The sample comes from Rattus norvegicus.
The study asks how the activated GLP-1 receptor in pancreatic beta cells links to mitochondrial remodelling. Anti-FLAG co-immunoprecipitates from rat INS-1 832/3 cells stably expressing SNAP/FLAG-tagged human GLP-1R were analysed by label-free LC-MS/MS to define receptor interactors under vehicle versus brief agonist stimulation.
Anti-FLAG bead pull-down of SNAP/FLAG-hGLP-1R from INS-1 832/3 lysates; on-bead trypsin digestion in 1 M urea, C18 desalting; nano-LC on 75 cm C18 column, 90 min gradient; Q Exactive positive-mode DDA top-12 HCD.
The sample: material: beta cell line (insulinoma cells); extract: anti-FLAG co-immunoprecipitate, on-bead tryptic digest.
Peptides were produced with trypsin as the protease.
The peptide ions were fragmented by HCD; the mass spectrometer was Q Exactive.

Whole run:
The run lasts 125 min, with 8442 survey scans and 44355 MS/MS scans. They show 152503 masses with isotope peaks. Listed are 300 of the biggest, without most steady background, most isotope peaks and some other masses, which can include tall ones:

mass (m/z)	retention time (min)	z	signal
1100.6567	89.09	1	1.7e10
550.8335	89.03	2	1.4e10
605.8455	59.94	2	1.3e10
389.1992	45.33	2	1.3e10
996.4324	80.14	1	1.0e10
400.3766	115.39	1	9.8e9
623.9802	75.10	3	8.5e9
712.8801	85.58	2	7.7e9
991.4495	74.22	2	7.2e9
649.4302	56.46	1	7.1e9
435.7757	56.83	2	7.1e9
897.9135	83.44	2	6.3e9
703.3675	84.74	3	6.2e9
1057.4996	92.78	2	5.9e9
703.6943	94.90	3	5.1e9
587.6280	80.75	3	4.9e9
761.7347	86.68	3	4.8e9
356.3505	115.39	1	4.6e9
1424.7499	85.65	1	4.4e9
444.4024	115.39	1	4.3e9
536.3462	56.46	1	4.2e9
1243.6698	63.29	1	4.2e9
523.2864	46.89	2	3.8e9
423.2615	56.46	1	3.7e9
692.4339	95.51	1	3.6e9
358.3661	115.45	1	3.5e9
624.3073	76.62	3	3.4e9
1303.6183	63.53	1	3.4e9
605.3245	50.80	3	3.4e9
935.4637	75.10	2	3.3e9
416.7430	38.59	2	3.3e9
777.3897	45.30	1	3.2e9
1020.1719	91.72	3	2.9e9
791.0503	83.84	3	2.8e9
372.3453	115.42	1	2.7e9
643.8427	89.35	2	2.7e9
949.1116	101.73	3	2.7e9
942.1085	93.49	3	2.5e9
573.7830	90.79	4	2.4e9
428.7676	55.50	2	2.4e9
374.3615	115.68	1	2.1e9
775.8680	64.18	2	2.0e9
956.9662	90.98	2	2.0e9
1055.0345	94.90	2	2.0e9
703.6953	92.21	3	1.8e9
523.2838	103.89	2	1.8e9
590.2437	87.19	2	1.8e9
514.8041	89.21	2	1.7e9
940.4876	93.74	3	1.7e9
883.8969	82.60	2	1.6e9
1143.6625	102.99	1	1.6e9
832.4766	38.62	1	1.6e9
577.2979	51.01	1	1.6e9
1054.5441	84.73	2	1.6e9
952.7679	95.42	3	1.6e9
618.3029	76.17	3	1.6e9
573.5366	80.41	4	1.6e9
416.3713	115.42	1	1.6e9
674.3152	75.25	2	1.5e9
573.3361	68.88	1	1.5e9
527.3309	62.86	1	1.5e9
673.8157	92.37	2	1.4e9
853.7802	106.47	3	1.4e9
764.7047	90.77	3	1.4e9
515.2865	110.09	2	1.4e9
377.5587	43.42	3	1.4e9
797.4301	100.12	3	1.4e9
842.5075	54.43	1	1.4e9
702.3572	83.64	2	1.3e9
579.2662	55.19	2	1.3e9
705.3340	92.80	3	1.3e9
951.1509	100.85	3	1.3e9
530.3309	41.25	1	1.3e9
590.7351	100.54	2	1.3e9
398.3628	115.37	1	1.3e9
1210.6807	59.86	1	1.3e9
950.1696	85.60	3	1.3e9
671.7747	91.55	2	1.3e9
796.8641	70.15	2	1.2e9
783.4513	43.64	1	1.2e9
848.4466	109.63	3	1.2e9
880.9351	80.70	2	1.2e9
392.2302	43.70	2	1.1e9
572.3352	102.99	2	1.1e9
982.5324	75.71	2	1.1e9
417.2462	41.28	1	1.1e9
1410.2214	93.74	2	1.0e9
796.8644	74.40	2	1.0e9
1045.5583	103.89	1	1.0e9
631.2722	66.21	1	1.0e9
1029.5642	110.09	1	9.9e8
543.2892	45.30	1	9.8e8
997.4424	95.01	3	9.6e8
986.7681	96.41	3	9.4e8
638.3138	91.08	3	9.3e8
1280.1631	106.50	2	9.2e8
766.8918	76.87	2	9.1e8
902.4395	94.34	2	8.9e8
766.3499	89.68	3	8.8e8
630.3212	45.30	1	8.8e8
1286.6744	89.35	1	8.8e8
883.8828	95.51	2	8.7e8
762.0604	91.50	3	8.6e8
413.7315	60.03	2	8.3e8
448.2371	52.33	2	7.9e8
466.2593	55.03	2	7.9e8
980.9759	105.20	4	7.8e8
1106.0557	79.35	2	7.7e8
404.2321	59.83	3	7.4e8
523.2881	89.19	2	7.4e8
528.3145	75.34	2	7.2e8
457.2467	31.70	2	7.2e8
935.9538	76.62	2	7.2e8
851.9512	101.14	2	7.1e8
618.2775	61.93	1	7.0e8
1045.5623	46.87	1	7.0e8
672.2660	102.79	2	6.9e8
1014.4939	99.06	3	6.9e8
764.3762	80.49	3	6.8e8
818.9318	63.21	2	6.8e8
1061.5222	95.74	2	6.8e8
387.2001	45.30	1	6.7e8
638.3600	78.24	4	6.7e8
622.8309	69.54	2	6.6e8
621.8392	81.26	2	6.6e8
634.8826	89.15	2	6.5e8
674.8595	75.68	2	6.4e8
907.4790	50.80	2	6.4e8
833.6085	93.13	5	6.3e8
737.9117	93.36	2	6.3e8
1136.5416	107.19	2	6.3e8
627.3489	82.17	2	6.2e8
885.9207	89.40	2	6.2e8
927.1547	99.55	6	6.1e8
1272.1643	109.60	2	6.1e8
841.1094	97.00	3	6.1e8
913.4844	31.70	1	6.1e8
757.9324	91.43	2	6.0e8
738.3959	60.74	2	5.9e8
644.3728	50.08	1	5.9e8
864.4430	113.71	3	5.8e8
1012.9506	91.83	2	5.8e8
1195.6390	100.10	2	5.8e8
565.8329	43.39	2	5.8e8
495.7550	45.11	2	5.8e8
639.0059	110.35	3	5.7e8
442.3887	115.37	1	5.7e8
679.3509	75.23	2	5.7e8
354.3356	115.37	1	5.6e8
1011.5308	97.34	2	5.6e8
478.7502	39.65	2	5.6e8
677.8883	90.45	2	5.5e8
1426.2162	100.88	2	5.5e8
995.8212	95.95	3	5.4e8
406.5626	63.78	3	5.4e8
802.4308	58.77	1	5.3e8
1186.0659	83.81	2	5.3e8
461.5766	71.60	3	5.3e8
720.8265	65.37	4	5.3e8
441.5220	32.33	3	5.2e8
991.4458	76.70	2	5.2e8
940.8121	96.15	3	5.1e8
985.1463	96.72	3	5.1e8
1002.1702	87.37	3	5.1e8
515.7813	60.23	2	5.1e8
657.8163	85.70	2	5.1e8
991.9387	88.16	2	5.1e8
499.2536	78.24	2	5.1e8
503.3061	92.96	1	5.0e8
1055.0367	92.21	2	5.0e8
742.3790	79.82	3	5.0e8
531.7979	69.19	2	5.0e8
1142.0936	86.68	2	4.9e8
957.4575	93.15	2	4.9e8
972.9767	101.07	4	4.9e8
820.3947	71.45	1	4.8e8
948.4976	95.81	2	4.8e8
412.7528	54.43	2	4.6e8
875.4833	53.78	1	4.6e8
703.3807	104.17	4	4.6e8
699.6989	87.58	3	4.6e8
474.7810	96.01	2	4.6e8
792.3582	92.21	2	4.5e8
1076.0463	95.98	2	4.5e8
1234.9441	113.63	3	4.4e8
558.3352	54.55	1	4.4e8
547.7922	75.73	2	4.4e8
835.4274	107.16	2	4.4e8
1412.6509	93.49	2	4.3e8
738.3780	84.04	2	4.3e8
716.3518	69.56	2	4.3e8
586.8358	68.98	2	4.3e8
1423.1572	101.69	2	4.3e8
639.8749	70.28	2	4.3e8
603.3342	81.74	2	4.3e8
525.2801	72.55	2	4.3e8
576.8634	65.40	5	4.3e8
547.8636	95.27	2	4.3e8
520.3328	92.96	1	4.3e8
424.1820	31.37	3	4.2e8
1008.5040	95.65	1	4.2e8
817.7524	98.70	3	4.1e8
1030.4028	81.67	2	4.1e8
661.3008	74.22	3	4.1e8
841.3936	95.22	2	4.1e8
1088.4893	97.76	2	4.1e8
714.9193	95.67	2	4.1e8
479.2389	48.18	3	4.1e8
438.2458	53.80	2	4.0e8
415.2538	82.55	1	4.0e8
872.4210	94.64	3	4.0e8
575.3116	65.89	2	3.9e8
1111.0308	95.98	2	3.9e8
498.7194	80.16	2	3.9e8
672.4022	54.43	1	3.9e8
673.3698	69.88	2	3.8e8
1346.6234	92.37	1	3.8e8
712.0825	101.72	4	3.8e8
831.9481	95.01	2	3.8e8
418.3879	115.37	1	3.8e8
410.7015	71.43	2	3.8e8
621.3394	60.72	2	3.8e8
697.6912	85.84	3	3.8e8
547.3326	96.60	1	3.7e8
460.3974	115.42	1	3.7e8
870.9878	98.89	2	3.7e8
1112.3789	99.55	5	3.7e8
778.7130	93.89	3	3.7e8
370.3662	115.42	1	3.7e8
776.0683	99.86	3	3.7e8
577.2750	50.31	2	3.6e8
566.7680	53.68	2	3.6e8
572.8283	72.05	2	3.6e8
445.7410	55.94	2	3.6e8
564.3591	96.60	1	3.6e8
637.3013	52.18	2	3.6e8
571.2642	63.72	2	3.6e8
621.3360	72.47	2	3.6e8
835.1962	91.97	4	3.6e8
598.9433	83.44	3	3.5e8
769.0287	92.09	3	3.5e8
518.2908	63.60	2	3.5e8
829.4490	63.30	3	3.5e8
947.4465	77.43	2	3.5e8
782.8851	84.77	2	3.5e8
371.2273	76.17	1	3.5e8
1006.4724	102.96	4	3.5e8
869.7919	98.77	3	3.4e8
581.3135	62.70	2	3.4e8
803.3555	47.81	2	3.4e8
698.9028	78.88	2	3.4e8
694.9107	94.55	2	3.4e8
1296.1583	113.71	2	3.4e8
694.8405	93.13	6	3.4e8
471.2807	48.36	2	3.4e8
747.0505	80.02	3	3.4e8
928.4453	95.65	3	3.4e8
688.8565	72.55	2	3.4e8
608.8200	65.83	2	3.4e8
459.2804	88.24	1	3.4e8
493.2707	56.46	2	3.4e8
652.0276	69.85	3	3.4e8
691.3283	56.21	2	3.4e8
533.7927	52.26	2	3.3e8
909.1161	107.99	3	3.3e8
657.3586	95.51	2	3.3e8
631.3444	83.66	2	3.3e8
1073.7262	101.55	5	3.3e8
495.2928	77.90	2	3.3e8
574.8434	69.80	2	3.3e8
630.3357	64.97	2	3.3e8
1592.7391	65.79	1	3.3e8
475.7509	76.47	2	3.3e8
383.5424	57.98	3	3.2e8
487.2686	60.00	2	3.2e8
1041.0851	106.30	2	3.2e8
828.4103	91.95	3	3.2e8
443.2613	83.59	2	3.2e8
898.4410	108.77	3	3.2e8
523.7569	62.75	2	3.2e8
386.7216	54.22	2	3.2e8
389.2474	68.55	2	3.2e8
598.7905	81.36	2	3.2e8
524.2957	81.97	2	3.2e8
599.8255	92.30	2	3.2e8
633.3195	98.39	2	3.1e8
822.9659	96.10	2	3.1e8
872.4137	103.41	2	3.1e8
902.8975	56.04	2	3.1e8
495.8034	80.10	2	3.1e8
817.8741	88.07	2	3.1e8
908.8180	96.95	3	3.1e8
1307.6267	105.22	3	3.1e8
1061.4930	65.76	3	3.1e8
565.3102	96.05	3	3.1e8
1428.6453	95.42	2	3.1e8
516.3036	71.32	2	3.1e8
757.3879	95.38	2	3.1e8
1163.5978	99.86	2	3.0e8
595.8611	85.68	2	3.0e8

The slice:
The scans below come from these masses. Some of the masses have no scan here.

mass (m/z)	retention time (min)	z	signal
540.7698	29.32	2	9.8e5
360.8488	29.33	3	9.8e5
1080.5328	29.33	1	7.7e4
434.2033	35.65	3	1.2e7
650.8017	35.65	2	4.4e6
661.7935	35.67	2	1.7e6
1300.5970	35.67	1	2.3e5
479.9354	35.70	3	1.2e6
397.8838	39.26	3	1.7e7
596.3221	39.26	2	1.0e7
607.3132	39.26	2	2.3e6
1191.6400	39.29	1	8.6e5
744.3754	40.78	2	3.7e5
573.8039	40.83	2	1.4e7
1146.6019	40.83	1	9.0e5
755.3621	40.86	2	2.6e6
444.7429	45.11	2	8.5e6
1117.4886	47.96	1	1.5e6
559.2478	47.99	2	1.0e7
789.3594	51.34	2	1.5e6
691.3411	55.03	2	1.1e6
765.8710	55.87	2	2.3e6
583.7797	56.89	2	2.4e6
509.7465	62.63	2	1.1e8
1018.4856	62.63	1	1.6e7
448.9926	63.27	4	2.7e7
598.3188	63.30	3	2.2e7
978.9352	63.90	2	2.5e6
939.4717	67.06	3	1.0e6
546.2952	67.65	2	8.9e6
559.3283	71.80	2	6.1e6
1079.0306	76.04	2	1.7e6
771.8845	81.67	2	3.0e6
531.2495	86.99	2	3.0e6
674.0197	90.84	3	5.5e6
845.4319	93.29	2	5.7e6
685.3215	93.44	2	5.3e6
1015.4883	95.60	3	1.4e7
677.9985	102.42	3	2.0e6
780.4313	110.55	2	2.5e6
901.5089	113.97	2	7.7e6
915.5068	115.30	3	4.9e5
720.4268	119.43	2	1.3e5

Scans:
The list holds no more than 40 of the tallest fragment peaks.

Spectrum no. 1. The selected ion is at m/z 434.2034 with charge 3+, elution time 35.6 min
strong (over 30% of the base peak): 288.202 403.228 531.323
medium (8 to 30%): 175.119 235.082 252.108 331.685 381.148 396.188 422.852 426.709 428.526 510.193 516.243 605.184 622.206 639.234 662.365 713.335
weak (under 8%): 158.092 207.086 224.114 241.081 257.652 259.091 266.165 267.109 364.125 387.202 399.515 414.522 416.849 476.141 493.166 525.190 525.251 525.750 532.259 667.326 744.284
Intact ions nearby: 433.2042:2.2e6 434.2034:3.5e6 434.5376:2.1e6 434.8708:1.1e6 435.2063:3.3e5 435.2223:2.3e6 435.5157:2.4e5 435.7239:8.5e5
Candidate sequences:
  NHEEEMKDLR (prob. 99%)
Interpreted peaks: 288.202 (y2), 403.228 (y3), 531.323 (y4), 252.108 (b2), 235.082 (b2-17), 175.119 (y1), 331.685 (y5^2), 396.188 (y9^3), 639.234 (b5), 428.526 (prec-17^3), 622.206 (b5-17), 510.193 (b4), 662.365 (y5), 516.243 (y8-18^2), 381.148 (b3), 266.165 (y4^2), 387.202 (y6-18^2), 493.166 (b4-17), 267.109 (internal-HE), 158.092 (y1-17), 364.125 (b3-17), 241.081 (internal-EE-18), 525.190 (internal-HEEE), 525.750 (y8^2 M+1), 525.251 (y8^2), 257.652 (y4-17^2), 259.091 (internal-EE), 224.114 (a2)

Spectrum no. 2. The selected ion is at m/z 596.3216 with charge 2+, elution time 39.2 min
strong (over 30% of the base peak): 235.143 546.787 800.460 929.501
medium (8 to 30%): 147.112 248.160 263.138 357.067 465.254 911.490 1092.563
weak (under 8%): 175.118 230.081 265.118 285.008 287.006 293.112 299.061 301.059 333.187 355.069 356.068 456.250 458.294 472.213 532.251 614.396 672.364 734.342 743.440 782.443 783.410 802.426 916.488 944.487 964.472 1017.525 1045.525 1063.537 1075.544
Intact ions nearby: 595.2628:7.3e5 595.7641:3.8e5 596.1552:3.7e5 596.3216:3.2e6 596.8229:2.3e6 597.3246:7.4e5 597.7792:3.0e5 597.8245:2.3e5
Candidate sequences:
  VYEGERPLTK (prob. 99%)
Interpreted peaks: 929.501 (y8), 235.143 (a2), 800.460 (y7), 546.787 (y9^2), 1092.563 (y9), 263.138 (b2), 911.490 (y8-18), 248.160 (y2), 465.254 (y8^2), 147.112 (y1), 944.487 (b8), 293.112 (internal-YE), 265.118 (internal-YE-28), 916.488 (a8), 458.294 (y4), 614.396 (y5), 1045.525 (b9), 734.342 (b6), 743.440 (y6), 472.213 (internal-EGER), 456.250 (y8-18^2), 782.443 (y7-18), 1075.544 (y9-17)

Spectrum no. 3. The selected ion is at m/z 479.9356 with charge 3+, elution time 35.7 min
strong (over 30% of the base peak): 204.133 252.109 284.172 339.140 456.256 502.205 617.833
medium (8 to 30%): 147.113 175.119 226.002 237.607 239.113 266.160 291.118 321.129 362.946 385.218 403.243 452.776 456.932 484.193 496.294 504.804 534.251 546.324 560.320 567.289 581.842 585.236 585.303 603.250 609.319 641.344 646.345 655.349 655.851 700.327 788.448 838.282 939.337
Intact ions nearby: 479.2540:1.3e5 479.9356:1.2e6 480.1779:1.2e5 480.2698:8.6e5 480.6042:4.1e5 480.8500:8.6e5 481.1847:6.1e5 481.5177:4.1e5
Candidate sequences:
  RPRPLNAVSQDGK (prob. 99%)
Interpreted peaks: 617.833 (b11^2), 204.133 (y2), 147.113 (y1), 609.319 (b11-17^2), 452.776 (b8^2), 646.345 (b12^2), 403.243 (b7^2), 496.294 (b9^2), 534.251 (y5), 560.320 (b10^2), 788.448 (b7-17), 641.344 (y12^2)

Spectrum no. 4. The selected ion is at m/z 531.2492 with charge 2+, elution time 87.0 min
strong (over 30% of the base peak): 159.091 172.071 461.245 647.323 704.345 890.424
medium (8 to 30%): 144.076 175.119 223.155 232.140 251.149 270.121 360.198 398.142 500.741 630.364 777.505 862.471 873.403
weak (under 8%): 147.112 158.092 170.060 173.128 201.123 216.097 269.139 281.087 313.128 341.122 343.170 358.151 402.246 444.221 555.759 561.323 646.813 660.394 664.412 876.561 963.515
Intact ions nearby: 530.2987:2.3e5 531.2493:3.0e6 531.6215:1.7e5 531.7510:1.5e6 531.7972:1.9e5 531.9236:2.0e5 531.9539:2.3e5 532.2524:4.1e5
Candidate sequences:
  (+43.01)-QWGWTQGR (prob. 90%)
Interpreted peaks: 704.345 (y6), 890.424 (y7), 461.245 (y4), 172.071 (b1), 647.323 (y5), 159.091 (immonium W), 144.076 (a1), 175.119 (y1), 360.198 (y3), 232.140 (y2), 398.142 (b3-17), 873.403 (y7-17), 343.170 (y3-17), 341.122 (b2-17), 358.151 (b2), 444.221 (y4-17), 158.092 (y1-17)

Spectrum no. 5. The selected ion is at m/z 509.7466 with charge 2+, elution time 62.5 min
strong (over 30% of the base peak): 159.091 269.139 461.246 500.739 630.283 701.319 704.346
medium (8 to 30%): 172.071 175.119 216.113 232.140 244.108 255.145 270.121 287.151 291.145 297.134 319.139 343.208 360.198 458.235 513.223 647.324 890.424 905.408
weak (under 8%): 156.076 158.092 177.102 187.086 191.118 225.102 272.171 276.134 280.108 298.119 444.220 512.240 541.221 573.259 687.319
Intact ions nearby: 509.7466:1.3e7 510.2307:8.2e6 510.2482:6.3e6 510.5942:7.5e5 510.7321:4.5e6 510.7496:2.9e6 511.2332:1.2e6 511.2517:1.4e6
Relative to scan 4, this peptide measures about 43.01 Da lighter. The peaks in common include that scan's y1, y2, y3, y4, y5, y6 and y7.
Candidate sequences:
  QWGWTQGR (prob. 99%)
Interpreted peaks: 704.346 (y6), 461.246 (y4), 500.739 (prec-18^2), 159.091 (immonium W), 647.324 (y5), 297.134 (b2-18), 287.151 (a2), 360.198 (y3), 232.140 (y2), 175.119 (y1), 244.108 (internal-WG), 890.424 (y7), 216.113 (internal-WG-28), 298.119 (b2-17), 158.092 (y1-17), 541.221 (b4-17), 444.220 (y4-17), 687.319 (y6-17)

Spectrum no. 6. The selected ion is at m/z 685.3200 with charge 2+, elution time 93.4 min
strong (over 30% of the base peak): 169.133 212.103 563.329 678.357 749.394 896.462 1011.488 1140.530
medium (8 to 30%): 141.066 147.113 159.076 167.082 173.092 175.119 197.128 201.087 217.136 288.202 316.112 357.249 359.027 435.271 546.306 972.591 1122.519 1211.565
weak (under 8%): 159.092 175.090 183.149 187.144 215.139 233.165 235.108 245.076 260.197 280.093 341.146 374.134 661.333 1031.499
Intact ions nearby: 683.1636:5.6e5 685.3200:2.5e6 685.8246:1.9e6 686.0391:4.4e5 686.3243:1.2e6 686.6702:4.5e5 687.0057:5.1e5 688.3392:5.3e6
Candidate sequences:
  GTAEDFADQFLR (prob. 99%)
Interpreted peaks: 749.394 (y6), 1011.488 (y8), 896.462 (y7), 563.329 (y4), 678.357 (y5), 212.103 (b3-18), 1140.530 (y9), 201.087 (internal-AE), 175.119 (y1), 141.066 (b2-18), 1211.565 (y10), 173.092 (internal-TA), 316.112 (internal-AED), 435.271 (y3), 288.202 (y2), 1122.519 (y9-18), 159.076 (b2), 546.306 (y4-17), 341.146 (b4-18), 245.076 (internal-ED), 661.333 (y5-17)

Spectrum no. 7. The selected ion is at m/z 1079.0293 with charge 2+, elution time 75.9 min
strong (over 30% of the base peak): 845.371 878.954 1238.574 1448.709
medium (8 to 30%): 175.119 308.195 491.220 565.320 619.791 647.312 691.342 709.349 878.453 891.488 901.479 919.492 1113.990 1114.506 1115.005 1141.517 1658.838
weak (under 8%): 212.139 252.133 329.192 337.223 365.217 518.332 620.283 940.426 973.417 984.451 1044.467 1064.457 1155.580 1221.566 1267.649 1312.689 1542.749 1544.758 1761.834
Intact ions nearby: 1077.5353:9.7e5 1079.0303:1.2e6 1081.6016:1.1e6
Candidate sequences:
  GEGTGPPLPLPPAQPGAESGGDR (prob. 90%)
Interpreted peaks: 1238.574 (y13), 1448.709 (y15), 845.371 (y9), 878.954 (y18^2 M+1), 878.453 (y18^2), 691.342 (b8-18), 919.492 (b10), 619.791 (y13^2), 1141.517 (y12), 709.349 (b8), 891.488 (a10), 308.195 (internal-PPL), 1658.838 (y17), 175.119 (y1), 491.220 (y5), 901.479 (b10-18), 1312.689 (b14), 518.332 (internal-PPLPL), 1044.467 (y11), 252.133 (internal-GPP), 1544.758 (y16-17), 365.217 (internal-GPPL)

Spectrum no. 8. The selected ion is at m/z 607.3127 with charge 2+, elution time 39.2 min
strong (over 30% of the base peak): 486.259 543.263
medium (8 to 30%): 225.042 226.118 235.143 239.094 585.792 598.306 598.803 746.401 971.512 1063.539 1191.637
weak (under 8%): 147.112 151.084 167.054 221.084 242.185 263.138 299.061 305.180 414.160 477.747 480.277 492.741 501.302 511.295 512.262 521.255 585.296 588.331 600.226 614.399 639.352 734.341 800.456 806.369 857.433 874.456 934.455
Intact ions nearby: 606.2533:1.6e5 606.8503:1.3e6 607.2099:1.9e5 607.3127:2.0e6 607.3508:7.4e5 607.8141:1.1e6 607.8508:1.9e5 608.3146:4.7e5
Candidate sequences:
  VYEGERPLTK and a sodium ion in place of a proton (+21.982 Da), position not fixed by the fragments (prob. 35%)
Interpreted peaks: 598.803 (prec-17^2), 598.306 (prec-18^2), 235.143 (a2), 600.226 (b5), 614.399 (y5), 414.160 (b3), 934.455 (y8-17), 800.456 (y7), 147.112 (y1), 263.138 (b2)

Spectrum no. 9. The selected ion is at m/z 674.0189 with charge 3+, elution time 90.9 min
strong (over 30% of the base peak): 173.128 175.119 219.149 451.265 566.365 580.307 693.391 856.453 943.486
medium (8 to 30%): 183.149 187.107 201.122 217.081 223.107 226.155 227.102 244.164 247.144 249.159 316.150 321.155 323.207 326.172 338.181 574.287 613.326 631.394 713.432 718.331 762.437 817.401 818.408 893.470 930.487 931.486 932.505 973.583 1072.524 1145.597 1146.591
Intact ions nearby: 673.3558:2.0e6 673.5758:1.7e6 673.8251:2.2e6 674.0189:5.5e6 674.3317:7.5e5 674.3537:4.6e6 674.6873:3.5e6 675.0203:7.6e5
Candidate sequences:
  FVKPIFTDESYLELYR (prob. 99%)
Interpreted peaks: 693.391 (y5), 580.307 (y4), 943.486 (y7), 856.453 (y6), 451.265 (y3), 175.119 (y1), 219.149 (a2), 931.486 (b8-17), 338.181 (y2), 226.155 (internal-KP), 1072.524 (y8), 574.287 (b10-17^2), 321.155 (y2-17), 217.081 (internal-TD), 247.144 (b2)

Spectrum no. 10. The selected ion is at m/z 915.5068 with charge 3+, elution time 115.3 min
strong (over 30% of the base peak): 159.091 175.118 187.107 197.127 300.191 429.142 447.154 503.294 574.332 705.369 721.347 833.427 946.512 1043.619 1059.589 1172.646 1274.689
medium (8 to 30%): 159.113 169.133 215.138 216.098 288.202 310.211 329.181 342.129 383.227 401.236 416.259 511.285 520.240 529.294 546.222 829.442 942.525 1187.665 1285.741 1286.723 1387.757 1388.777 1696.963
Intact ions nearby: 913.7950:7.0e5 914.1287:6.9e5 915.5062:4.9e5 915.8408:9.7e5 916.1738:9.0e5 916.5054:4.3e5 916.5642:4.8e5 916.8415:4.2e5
Candidate sequences:
  SVLTQPTAYSPVLISQLIQMASQLR (prob. 99%)
Interpreted peaks: 833.427 (y7), 946.512 (y8), 705.369 (y6), 503.294 (y4), 1274.689 (y11), 574.332 (y5), 187.107 (b2), 175.118 (y1), 1059.589 (y9), 300.191 (b3), 1172.646 (y21^2), 197.127 (internal-PV), 1387.757 (y12), 159.113 (a2), 511.285 (b5-18), 383.227 (b4-18), 288.202 (y2), 1696.963 (y15), 329.181 (internal-ISQ), 216.098 (internal-SQ), 520.240 (internal-PTAYS), 215.138 (internal-LT), 169.133 (internal-PV-28), 1187.665 (y10), 529.294 (b5), 416.259 (y3), 401.236 (b4), 310.211 (internal-PVL)

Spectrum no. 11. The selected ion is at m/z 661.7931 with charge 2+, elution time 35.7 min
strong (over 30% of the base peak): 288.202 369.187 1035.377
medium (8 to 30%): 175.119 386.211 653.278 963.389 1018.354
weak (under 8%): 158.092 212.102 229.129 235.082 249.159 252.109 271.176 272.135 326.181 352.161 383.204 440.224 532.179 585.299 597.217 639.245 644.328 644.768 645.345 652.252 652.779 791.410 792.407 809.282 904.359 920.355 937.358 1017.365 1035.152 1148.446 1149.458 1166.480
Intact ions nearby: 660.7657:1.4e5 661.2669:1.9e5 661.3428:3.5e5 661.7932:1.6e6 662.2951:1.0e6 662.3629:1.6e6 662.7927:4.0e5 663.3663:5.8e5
Compared with scan 1, the neutral mass is about 21.98 Da heavier. Shared peaks include scan 1's b2, y1 and y2. Shifted by that mass: that scan's b4 to 532.179.
Candidate sequences:
  NHEEEMKDLR + a sodium ion in place of a proton (+21.982 Da) (site open) (prob. 90%)
Interpreted peaks: 288.202 (y2), 1035.377 (b8), 175.119 (y1), 653.278 (prec-17^2), 1018.354 (b8-17), 645.345 (y5-17), 252.109 (b2), 652.779 (prec-18^2), 271.176 (y2-17), 1017.365 (b8-18), 1149.458 (b9 M+1), 158.092 (y1-17), 1148.446 (b9), 532.179 (b4), 235.082 (b2-17), 920.355 (b7), 791.410 (y6)

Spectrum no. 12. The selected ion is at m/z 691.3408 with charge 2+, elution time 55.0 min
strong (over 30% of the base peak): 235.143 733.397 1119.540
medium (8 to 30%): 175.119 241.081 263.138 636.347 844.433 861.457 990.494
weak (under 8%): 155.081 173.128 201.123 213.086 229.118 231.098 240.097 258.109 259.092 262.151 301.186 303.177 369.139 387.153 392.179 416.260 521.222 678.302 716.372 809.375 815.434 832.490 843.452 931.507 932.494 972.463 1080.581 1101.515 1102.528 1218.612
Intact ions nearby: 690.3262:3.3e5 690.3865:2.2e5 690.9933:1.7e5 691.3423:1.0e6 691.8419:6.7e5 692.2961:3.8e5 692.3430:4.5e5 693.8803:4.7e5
Candidate sequences:
  YVEEQPGYLQR (prob. 99%)
Interpreted peaks: 733.397 (y6), 235.143 (a2), 1119.540 (y9), 263.138 (b2), 861.457 (y7), 990.494 (y8), 241.081 (internal-EE-18), 636.347 (y5), 175.119 (y1), 844.433 (y7-17), 369.139 (internal-EEQ-18), 392.179 (b3), 416.260 (y3), 387.153 (internal-EEQ), 229.118 (internal-VE), 303.177 (y2), 258.109 (internal-EQ), 716.372 (y6-17), 231.098 (internal-EE-28), 259.092 (internal-EE), 521.222 (b4), 201.123 (internal-VE-28), 240.097 (internal-EQ-18), 1218.612 (y10), 155.081 (internal-PG)

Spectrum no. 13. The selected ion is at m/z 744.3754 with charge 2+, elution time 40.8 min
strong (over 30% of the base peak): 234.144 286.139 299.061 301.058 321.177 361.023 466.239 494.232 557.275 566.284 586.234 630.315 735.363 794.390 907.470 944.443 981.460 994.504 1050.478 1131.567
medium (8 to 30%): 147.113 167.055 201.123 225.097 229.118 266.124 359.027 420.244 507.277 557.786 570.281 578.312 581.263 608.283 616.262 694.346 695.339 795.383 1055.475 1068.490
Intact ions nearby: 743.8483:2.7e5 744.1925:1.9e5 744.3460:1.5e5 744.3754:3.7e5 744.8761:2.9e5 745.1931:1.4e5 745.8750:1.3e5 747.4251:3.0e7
Candidate sequences:
  VEGAHSLSEASVSSK (prob. 90%)
Interpreted peaks: 994.504 (y10), 321.177 (y3), 566.284 (y11^2), 794.390 (y8), 907.470 (y9), 735.363 (prec-18^2), 234.144 (y2), 466.239 (a5), 630.315 (y13^2), 1131.567 (y11), 286.139 (b3), 557.275 (y11-18^2), 1050.478 (b11-18), 494.232 (b5), 981.460 (b10), 147.113 (y1), 581.263 (b6), 1068.490 (b11), 694.346 (b7), 229.118 (b2), 420.244 (y4), 578.312 (y6), 201.123 (a2), 266.124 (internal-GAH), 507.277 (y5), 225.097 (internal-HS)

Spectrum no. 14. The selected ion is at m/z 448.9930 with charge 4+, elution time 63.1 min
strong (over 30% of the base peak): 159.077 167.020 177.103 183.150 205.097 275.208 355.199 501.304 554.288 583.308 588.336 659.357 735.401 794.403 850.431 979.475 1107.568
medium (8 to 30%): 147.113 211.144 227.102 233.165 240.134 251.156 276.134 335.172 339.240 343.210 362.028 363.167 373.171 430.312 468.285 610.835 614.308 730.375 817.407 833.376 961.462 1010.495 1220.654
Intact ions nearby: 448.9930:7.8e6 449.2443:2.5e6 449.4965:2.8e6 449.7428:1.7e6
Candidate sequences:
  SAGFIPIKEDFSPEKK (prob. 99%)
Interpreted peaks: 659.357 (y11^2), 501.304 (y4), 177.103 (internal-GF-28), 183.150 (internal-IP-28), 1107.568 (y9), 159.077 (b2), 979.475 (y8), 275.208 (y2), 205.097 (internal-GF), 554.288 (y9^2), 583.308 (internal-PIKED), 588.336 (y5), 850.431 (y7), 735.401 (y6), 355.199 (internal-PEK), 211.144 (internal-IP), 961.462 (y8-18), 276.134 (internal-AGF), 227.102 (internal-PE), 147.113 (y1), 335.172 (a4), 251.156 (y4^2), 363.167 (b4), 339.240 (internal-PIK), 730.375 (internal-PIKEDF), 1220.654 (y10), 468.285 (internal-PIKE), 373.171 (internal-KED), 610.835 (y10^2)

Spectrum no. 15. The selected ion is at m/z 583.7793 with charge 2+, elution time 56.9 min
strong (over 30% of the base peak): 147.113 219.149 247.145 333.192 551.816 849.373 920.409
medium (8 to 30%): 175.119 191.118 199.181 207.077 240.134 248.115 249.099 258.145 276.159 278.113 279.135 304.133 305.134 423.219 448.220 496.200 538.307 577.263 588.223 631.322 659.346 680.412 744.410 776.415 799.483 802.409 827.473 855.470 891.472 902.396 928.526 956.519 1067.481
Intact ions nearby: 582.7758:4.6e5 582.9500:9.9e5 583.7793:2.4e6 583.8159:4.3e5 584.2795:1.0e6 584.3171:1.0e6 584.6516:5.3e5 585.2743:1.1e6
Candidate sequences:
  VFAGSQEDWK (prob. 99%)
Interpreted peaks: 219.149 (a2), 920.409 (y8), 849.373 (y7), 333.192 (y2), 247.145 (b2), 147.113 (y1), 1067.481 (y9), 448.220 (y3), 577.263 (y4), 902.396 (y8-18)

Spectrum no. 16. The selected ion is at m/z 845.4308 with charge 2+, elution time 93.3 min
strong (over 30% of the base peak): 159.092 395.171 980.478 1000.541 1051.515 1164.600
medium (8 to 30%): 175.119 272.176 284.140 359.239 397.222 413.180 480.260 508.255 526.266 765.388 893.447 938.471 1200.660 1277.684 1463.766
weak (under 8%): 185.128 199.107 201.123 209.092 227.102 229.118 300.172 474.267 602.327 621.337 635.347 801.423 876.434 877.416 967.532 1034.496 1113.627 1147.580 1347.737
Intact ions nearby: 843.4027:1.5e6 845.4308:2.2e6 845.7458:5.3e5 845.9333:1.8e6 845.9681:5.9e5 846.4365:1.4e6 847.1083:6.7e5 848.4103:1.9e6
Candidate sequences:
  EPWLLASQYQDAIR (prob. 99%)
Interpreted peaks: 1051.515 (y9), 395.171 (b3-18), 1164.600 (y10), 980.478 (y8), 159.092 (immonium W), 508.255 (b4-18), 1277.684 (y11), 272.176 (internal-WL-28), 765.388 (y6), 359.239 (y3), 175.119 (y1), 893.447 (y7), 284.140 (internal-PW), 397.222 (internal-PWL), 1463.766 (y12), 526.266 (b4), 413.180 (b3), 621.337 (b5-18), 199.107 (a2), 602.327 (y5), 300.172 (internal-WL), 227.102 (b2), 1034.496 (y9-17), 474.267 (y4), 1147.580 (y10-17), 185.128 (internal-LA), 209.092 (b2-18)

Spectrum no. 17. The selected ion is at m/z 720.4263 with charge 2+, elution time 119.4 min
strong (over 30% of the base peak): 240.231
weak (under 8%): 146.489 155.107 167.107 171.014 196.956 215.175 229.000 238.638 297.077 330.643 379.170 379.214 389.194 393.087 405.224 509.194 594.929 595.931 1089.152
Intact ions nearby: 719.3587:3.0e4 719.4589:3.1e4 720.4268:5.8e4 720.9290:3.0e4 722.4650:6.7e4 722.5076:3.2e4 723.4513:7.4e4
Candidate sequences: not identified

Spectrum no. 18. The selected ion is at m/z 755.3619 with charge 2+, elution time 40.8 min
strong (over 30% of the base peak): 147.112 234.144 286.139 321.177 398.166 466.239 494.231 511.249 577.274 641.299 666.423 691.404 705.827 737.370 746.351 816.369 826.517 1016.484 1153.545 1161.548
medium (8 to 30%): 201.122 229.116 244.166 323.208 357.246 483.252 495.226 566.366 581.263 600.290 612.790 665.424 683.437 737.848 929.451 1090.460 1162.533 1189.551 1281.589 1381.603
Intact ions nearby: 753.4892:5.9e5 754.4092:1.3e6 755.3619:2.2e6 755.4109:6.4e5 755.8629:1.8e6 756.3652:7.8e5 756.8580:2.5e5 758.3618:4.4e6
Relative to scan 13, this peptide measures about 21.97 Da heavier. Shared peaks include scan 13's b2, b3, b5, b6, y1, y2 and y3. Moved by the same mass: that scan's b11 to 1090.460, y8 to 816.369, y9 to 929.451, y10 to 1016.484, y11 to 1153.545.
Candidate sequences:
  VEGAHSLSEASVSSK with a sodium ion in place of a proton (+21.982 Da) (unlocalised) (prob. 90%)
Interpreted peaks: 1016.484 (y10), 641.299 (y13^2), 746.351 (prec-18^2), 577.274 (y11^2), 1153.545 (y11), 321.177 (y3), 494.231 (b5), 234.144 (y2), 816.369 (y8), 705.827 (y14^2), 1161.548 (a12), 466.239 (a5), 147.112 (y1), 286.139 (b3), 929.451 (y9), 1281.589 (y13), 201.122 (a2), 1189.551 (b12), 581.263 (b6), 612.790 (y12^2), 229.116 (b2), 1090.460 (b11)

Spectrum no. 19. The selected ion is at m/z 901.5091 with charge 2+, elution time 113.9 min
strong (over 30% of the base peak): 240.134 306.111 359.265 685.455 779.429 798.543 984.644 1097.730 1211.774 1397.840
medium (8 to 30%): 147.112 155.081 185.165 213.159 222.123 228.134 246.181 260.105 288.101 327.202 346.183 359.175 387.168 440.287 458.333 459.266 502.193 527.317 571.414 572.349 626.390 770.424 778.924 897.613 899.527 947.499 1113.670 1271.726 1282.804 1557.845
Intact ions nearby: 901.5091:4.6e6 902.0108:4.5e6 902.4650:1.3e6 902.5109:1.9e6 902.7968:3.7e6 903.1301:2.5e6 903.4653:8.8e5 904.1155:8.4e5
Candidate sequences:
  GC(+31.99)IVDANLSVLNLVIVK (prob. 85%)
Interpreted peaks: 984.644 (y9), 1397.840 (y13), 798.543 (y7), 359.265 (y3), 1097.730 (y10), 1211.774 (y11), 685.455 (y6), 306.111 (b3), 897.613 (y8), 246.181 (y2), 1282.804 (y12), 228.134 (internal-NL), 147.112 (y1), 185.165 (internal-IV-28), 458.333 (y4), 288.101 (b3-18), 440.287 (internal-VLNL), 327.202 (internal-VLN), 571.414 (y5), 387.168 (b4-18), 502.193 (b5-18), 213.159 (internal-IV)

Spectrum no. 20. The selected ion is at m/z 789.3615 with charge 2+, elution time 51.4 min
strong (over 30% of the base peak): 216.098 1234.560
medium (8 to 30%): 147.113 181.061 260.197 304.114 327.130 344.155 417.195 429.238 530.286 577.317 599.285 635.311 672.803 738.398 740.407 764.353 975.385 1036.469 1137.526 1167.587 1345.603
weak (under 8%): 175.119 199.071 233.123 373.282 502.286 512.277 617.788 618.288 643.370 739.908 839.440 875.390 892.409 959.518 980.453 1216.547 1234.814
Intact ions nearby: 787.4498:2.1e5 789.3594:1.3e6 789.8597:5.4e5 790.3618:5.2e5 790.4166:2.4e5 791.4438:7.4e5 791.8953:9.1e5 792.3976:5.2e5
Candidate sequences:
  SQQPTGSQEMEDLK (prob. 99%)
Interpreted peaks: 1234.560 (y11), 216.098 (b2), 344.155 (b3), 1345.603 (y12-17), 260.197 (y2), 672.803 (y12-18^2), 1036.469 (y9), 147.113 (y1), 1137.526 (y10), 599.285 (b6), 635.311 (y5), 327.130 (b3-17), 764.353 (y6), 618.288 (y5-17), 617.788 (y11^2), 1216.547 (y11-18), 199.071 (b2-17), 892.409 (y7), 875.390 (y7-17)

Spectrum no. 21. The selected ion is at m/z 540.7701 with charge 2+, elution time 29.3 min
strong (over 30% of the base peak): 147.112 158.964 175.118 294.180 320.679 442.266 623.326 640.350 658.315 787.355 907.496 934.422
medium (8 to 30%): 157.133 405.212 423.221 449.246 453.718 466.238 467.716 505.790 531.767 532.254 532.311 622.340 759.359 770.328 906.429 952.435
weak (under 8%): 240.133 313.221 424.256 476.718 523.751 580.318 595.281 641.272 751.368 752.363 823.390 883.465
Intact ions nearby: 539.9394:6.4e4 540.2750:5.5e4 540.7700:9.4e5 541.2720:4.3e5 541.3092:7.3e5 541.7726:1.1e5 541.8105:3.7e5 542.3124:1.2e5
Candidate sequences:
  KEREDEFK (prob. 99%)
Interpreted peaks: 787.355 (b6), 658.315 (b5), 294.180 (y2), 934.422 (b7), 147.112 (y1), 532.254 (prec-17^2), 906.429 (a7), 952.435 (y7), 759.359 (a6), 405.212 (y3-18), 531.767 (prec-18^2), 770.328 (b6-17), 467.716 (b7^2), 423.221 (y3), 823.390 (y6), 240.133 (b2-18), 476.718 (y7^2)

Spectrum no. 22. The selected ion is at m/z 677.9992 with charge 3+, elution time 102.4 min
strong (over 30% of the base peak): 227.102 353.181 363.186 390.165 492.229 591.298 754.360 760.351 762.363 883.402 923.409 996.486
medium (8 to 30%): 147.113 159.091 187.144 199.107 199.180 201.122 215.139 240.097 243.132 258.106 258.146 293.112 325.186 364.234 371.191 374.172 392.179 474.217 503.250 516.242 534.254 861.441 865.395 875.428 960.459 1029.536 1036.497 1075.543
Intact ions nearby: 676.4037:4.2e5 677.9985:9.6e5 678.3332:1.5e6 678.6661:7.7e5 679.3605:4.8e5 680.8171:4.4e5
Candidate sequences:
  EQIYPEYLIEYVESEK (prob. 99%)
Interpreted peaks: 883.402 (y7), 754.360 (y6), 390.165 (internal-YPE), 996.486 (y8), 227.102 (internal-PE), 363.186 (y3), 492.229 (y4), 353.181 (b3-18), 591.298 (y5), 923.409 (b7), 760.351 (b6), 240.097 (b2-18), 371.191 (b3), 215.139 (internal-IE-28), 243.132 (internal-IE), 503.250 (internal-IYPE), 258.106 (b2), 516.242 (b4-18), 147.113 (y1), 1036.497 (b8), 474.217 (y4-18), 293.112 (internal-EY), 534.254 (b4), 865.395 (y7-18), 199.107 (internal-PE-28), 258.146 (y2-18), 392.179 (internal-EYV), 374.172 (internal-EYV-18)

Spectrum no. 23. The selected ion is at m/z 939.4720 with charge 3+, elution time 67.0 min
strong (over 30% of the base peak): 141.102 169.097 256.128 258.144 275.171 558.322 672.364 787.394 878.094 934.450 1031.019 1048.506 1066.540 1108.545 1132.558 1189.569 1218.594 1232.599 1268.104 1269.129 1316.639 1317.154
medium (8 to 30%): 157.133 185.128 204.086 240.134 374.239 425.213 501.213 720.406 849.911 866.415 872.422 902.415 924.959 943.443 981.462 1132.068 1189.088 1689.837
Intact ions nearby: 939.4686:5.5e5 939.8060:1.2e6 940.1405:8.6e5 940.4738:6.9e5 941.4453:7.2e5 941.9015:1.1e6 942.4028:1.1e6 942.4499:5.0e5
Candidate sequences:
  LAPASNMASQRPVSSTGINFDNPSVQK (prob. 99%)
Interpreted peaks: 672.364 (y6), 558.322 (y5), 1066.540 (y20^2), 1048.506 (y9), 1232.599 (y23^2), 878.094 (y25^3), 169.097 (internal-AP), 141.102 (internal-AP-28), 1268.104 (y24^2), 1031.019 (y19^2), 1316.639 (y25^2), 934.450 (y8), 258.144 (y2-17), 256.128 (internal-PAS), 275.171 (y2), 1218.594 (y11), 787.394 (y7), 157.133 (a2), 1189.088 (y22^2), 1689.837 (y16), 185.128 (b2), 501.213 (internal-PASNM), 374.239 (y3), 1132.068 (y21^2), 240.134 (internal-APA)

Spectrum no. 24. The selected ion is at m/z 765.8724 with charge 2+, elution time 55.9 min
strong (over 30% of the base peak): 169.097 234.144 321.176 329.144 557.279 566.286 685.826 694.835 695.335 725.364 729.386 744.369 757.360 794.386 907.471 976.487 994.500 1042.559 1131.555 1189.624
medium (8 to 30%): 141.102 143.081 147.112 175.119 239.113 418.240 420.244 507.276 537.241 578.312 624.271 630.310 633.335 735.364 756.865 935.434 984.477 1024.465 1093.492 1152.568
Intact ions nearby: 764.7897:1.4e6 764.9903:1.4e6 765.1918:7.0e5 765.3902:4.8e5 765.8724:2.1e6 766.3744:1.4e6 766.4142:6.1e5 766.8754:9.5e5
Against scan 13, the neutral mass is about 42.99 Da heavier. Recurring here: scan 13's y5, y6, y8, y9, y10, y11, y11^2 and y13^2. Moved by the same mass: scan 13's b6 to 624.271, b10 to 1024.465.
Candidate sequences:
  (+43.01)-VEGAHSLSEASVSSK (prob. 90%)
Interpreted peaks: 994.500 (y10), 321.176 (y3), 757.360 (prec-17^2), 566.286 (y11^2), 234.144 (y2), 907.471 (y9), 329.144 (b3), 1131.555 (y11), 794.386 (y8), 976.487 (y10-18), 557.279 (y11-18^2), 685.826 (y14-18^2), 695.335 (y14^2 M+1), 694.835 (y14^2), 147.112 (y1), 630.310 (y13^2), 1093.492 (b11-18), 756.865 (prec-18^2), 537.241 (b5), 420.244 (y4), 624.271 (b6), 507.276 (y5), 1024.465 (b10), 578.312 (y6), 143.081 (b1)

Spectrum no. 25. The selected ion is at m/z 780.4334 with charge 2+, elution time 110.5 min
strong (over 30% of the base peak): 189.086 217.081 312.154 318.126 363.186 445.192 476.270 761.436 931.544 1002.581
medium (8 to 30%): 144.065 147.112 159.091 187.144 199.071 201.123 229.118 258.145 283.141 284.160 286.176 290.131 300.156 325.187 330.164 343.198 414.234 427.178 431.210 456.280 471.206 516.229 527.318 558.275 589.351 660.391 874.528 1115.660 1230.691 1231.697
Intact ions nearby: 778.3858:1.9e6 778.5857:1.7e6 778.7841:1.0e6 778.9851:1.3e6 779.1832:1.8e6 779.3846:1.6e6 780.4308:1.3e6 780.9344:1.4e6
Candidate sequences:
  DTLDLAGLTALLSEK (prob. 99%)
Interpreted peaks: 931.544 (y9), 1002.581 (y10), 445.192 (b4), 217.081 (b2), 312.154 (b3-18), 363.186 (y3), 476.270 (y4), 761.436 (y7), 189.086 (a2), 330.164 (b3), 1115.660 (y11), 229.118 (internal-LD), 1231.697 (y12 M+1), 427.178 (b4-18), 660.391 (y6), 589.351 (y5), 1230.691 (y12), 201.123 (internal-LS), 874.528 (y8), 199.071 (b2-18), 147.112 (y1), 343.198 (internal-AGLT), 300.156 (internal-DLA), 286.176 (internal-LTA), 558.275 (b5), 258.145 (y2-18)

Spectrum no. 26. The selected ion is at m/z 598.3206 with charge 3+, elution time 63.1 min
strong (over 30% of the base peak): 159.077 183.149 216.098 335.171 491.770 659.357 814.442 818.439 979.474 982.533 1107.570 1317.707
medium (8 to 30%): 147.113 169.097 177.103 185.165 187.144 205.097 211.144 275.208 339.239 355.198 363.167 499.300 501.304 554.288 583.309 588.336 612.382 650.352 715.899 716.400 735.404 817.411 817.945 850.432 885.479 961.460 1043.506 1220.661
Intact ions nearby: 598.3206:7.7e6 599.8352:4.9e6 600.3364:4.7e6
The same neutral mass as scan 14, at another charge and at about the same time. The peaks in common include that scan's y5, y6, y7, y8, y9, y9^2, y10 and y11^2.
Candidate sequences:
  SAGFIPIKEDFSPEKK (prob. 99%)
Interpreted peaks: 659.357 (y11^2), 159.077 (b2), 1317.707 (y11), 1107.570 (y9), 979.474 (y8), 183.149 (internal-IP-28), 335.171 (a4), 818.439 (y14^2 M+1), 216.098 (b3), 501.304 (y4), 817.945 (y14^2), 275.208 (y2), 177.103 (internal-GF-28), 554.288 (y9^2), 205.097 (internal-GF), 735.404 (y6), 211.144 (internal-IP), 850.432 (y7), 363.167 (b4), 716.400 (y12^2 M+1), 715.899 (y12^2), 355.198 (internal-PEK), 588.336 (y5), 961.460 (y8-18), 583.309 (internal-PIKED), 147.113 (y1), 339.239 (internal-PIK), 1220.661 (y10), 650.352 (y11-18^2)

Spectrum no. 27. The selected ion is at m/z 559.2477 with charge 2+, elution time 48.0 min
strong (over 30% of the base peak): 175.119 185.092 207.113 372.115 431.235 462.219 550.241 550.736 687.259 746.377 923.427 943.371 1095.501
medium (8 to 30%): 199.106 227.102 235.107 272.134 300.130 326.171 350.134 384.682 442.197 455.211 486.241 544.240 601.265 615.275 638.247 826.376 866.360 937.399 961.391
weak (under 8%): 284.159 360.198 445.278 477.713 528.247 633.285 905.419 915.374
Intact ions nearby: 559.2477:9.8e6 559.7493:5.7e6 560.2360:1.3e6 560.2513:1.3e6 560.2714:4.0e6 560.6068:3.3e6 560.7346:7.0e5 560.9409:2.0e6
Candidate sequences:
  YADLSDAANR with a sodium ion in place of a proton (+21.982 Da); the site is not settled (prob. 90%)
Interpreted peaks: 431.235 (y4), 550.736 (prec-17^2), 175.119 (y1), 687.259 (b6), 746.377 (y7), 372.115 (b3), 207.113 (a2), 943.371 (b9), 550.241 (prec-18^2), 442.197 (y8^2), 937.399 (y9-17), 235.107 (b2), 866.360 (y8-17), 615.275 (y6-18), 272.134 (y2-17), 477.713 (y9^2), 528.247 (y5-18), 360.198 (y3), 915.374 (a9), 633.285 (y6)

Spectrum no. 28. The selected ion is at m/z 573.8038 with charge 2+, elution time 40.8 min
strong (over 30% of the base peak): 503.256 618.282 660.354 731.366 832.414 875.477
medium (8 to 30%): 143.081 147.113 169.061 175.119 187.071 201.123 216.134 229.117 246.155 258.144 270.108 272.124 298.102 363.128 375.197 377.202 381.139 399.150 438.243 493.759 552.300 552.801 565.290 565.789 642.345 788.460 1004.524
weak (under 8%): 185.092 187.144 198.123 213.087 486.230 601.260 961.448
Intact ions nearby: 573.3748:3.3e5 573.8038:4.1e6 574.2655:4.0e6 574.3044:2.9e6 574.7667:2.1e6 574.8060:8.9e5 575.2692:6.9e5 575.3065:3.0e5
Candidate sequences:
  (+43.01)-VESKPSVTEK (prob. 90%)
Interpreted peaks: 660.354 (y6), 875.477 (y8), 493.759 (y9-18^2), 143.081 (b1), 1004.524 (y9), 147.113 (y1), 272.124 (b2), 377.202 (y3), 642.345 (y6-18), 258.144 (y2-18), 565.789 (prec-17^2 M+1), 438.243 (y8^2), 565.290 (prec-17^2)

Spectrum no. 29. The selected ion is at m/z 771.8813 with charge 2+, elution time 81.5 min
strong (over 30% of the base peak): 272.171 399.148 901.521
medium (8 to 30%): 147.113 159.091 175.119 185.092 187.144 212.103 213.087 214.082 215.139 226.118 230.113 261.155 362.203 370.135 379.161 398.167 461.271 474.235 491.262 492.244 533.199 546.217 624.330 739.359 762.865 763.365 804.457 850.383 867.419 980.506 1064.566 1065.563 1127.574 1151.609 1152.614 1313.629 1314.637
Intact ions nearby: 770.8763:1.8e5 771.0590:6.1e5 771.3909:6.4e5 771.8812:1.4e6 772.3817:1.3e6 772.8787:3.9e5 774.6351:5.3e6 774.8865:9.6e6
Candidate sequences:
  QTADFLQDYVTNK (prob. 90%)
Interpreted peaks: 399.148 (b4-17), 362.203 (y3), 867.419 (y7), 980.506 (y8), 763.365 (prec-17^2), 624.330 (y5), 762.865 (prec-18^2), 261.155 (y2), 739.359 (y6), 546.217 (b5-17), 1127.574 (y9), 1314.637 (y11 M+1), 398.167 (b4-18), 147.113 (y1), 461.271 (y4), 230.113 (b2), 212.103 (b2-18), 1313.629 (y11), 213.087 (b2-17)

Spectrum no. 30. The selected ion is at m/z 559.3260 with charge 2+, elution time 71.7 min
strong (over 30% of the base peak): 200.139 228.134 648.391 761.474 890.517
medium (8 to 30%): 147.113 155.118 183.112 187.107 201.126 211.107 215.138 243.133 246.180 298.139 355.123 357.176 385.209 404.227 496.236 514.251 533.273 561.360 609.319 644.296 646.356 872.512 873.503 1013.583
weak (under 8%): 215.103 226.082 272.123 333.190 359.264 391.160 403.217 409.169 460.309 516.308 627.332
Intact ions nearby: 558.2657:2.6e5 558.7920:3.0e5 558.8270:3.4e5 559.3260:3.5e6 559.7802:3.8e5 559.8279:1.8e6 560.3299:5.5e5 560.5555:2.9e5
Candidate sequences:
  NLELSTTLVK (prob. 99%)
Interpreted peaks: 200.139 (a2), 890.517 (y8), 761.474 (y7), 228.134 (b2), 648.391 (y6), 357.176 (b3), 147.113 (y1), 215.138 (internal-TL), 211.107 (b2-17), 243.133 (internal-LE), 872.512 (y8-18), 246.180 (y2), 561.360 (y5), 460.309 (y4), 403.217 (internal-LSTT), 359.264 (y3)

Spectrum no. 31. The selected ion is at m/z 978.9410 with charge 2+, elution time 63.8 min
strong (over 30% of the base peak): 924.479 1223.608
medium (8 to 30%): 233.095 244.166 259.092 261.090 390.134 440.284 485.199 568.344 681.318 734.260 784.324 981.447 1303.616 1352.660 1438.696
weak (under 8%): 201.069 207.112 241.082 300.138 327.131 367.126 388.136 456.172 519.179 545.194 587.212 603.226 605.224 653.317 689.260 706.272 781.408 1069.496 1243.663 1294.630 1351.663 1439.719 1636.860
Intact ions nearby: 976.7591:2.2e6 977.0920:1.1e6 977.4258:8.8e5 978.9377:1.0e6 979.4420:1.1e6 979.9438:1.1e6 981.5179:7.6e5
Candidate sequences:
  MEEESGAPCVPSGN(+0.98)GAPVPK (prob. 95%)
Interpreted peaks: 1223.608 (y13), 924.479 (y10), 244.166 (y2), 261.090 (b2), 440.284 (y4), 568.344 (y6), 390.134 (b3), 734.260 (b7), 1352.660 (y15 M+1), 259.092 (internal-EE), 1438.696 (y16), 233.095 (a2), 485.199 (internal-PSGN(+0.98)GA), 1351.663 (y15), 241.082 (internal-EE-18), 300.138 (internal-PCV), 388.136 (internal-EEE), 519.179 (b4), 201.069 (internal-PC), 706.272 (a7), 1294.630 (y14)

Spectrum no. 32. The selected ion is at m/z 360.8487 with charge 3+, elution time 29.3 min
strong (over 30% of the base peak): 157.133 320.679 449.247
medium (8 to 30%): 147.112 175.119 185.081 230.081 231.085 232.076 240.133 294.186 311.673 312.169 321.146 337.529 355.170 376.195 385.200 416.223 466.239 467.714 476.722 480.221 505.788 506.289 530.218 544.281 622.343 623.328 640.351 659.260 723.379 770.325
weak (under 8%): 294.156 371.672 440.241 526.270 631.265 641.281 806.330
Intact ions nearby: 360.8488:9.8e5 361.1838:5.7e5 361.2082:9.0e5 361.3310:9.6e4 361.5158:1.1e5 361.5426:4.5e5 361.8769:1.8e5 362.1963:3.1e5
Candidate sequences: none found

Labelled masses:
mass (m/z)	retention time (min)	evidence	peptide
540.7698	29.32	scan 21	KEREDEFK
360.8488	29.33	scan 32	no label
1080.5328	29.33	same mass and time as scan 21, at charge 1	KEREDEFK
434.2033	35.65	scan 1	NHEEEMKDLR
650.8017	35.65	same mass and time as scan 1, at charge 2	NHEEEMKDLR
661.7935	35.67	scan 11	NHEEEMKDLR plus a sodium ion in place of a proton (+21.982 Da), site not determined
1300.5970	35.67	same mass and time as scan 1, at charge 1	NHEEEMKDLR
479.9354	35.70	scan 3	RPRPLNAVSQDGK
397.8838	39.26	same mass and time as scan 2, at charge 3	VYEGERPLTK
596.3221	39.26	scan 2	VYEGERPLTK
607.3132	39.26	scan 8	VYEGERPLTK, carrying a sodium ion in place of a proton (+21.982 Da) at an undetermined site (only a guess)
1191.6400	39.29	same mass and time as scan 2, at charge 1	VYEGERPLTK
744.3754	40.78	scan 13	VEGAHSLSEASVSSK
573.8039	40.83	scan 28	(+43.01)-VESKPSVTEK
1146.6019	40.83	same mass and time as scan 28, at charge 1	(+43.01)-VESKPSVTEK
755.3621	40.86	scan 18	VEGAHSLSEASVSSK with a sodium ion in place of a proton (+21.982 Da); the site is not settled
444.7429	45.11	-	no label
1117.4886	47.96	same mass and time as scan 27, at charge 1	YADLSDAANR plus a sodium ion in place of a proton (+21.982 Da), site not determined
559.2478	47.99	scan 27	YADLSDAANR and a sodium ion in place of a proton (+21.982 Da), position not fixed by the fragments
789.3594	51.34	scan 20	SQQPTGSQEMEDLK
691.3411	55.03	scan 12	YVEEQPGYLQR
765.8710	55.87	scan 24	(+43.01)-VEGAHSLSEASVSSK
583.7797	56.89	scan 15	VFAGSQEDWK
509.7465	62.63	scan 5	QWGWTQGR
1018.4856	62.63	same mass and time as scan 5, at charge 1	QWGWTQGR
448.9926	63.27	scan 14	SAGFIPIKEDFSPEKK
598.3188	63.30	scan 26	SAGFIPIKEDFSPEKK
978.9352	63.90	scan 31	MEEESGAPCVPSGN(+0.98)GAPVPK
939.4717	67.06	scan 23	LAPASNMASQRPVSSTGINFDNPSVQK
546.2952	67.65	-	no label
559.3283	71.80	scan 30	NLELSTTLVK
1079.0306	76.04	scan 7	GEGTGPPLPLPPAQPGAESGGDR
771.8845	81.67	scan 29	QTADFLQDYVTNK
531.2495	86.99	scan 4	(+43.01)-QWGWTQGR
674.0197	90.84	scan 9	FVKPIFTDESYLELYR
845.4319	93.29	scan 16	EPWLLASQYQDAIR
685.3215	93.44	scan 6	GTAEDFADQFLR
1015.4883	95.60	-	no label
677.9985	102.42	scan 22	EQIYPEYLIEYVESEK
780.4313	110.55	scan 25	DTLDLAGLTALLSEK
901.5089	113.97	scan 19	GC(+31.99)IVDANLSVLNLVIVK
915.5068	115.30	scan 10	SVLTQPTAYSPVLISQLIQMASQLR
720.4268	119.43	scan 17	no label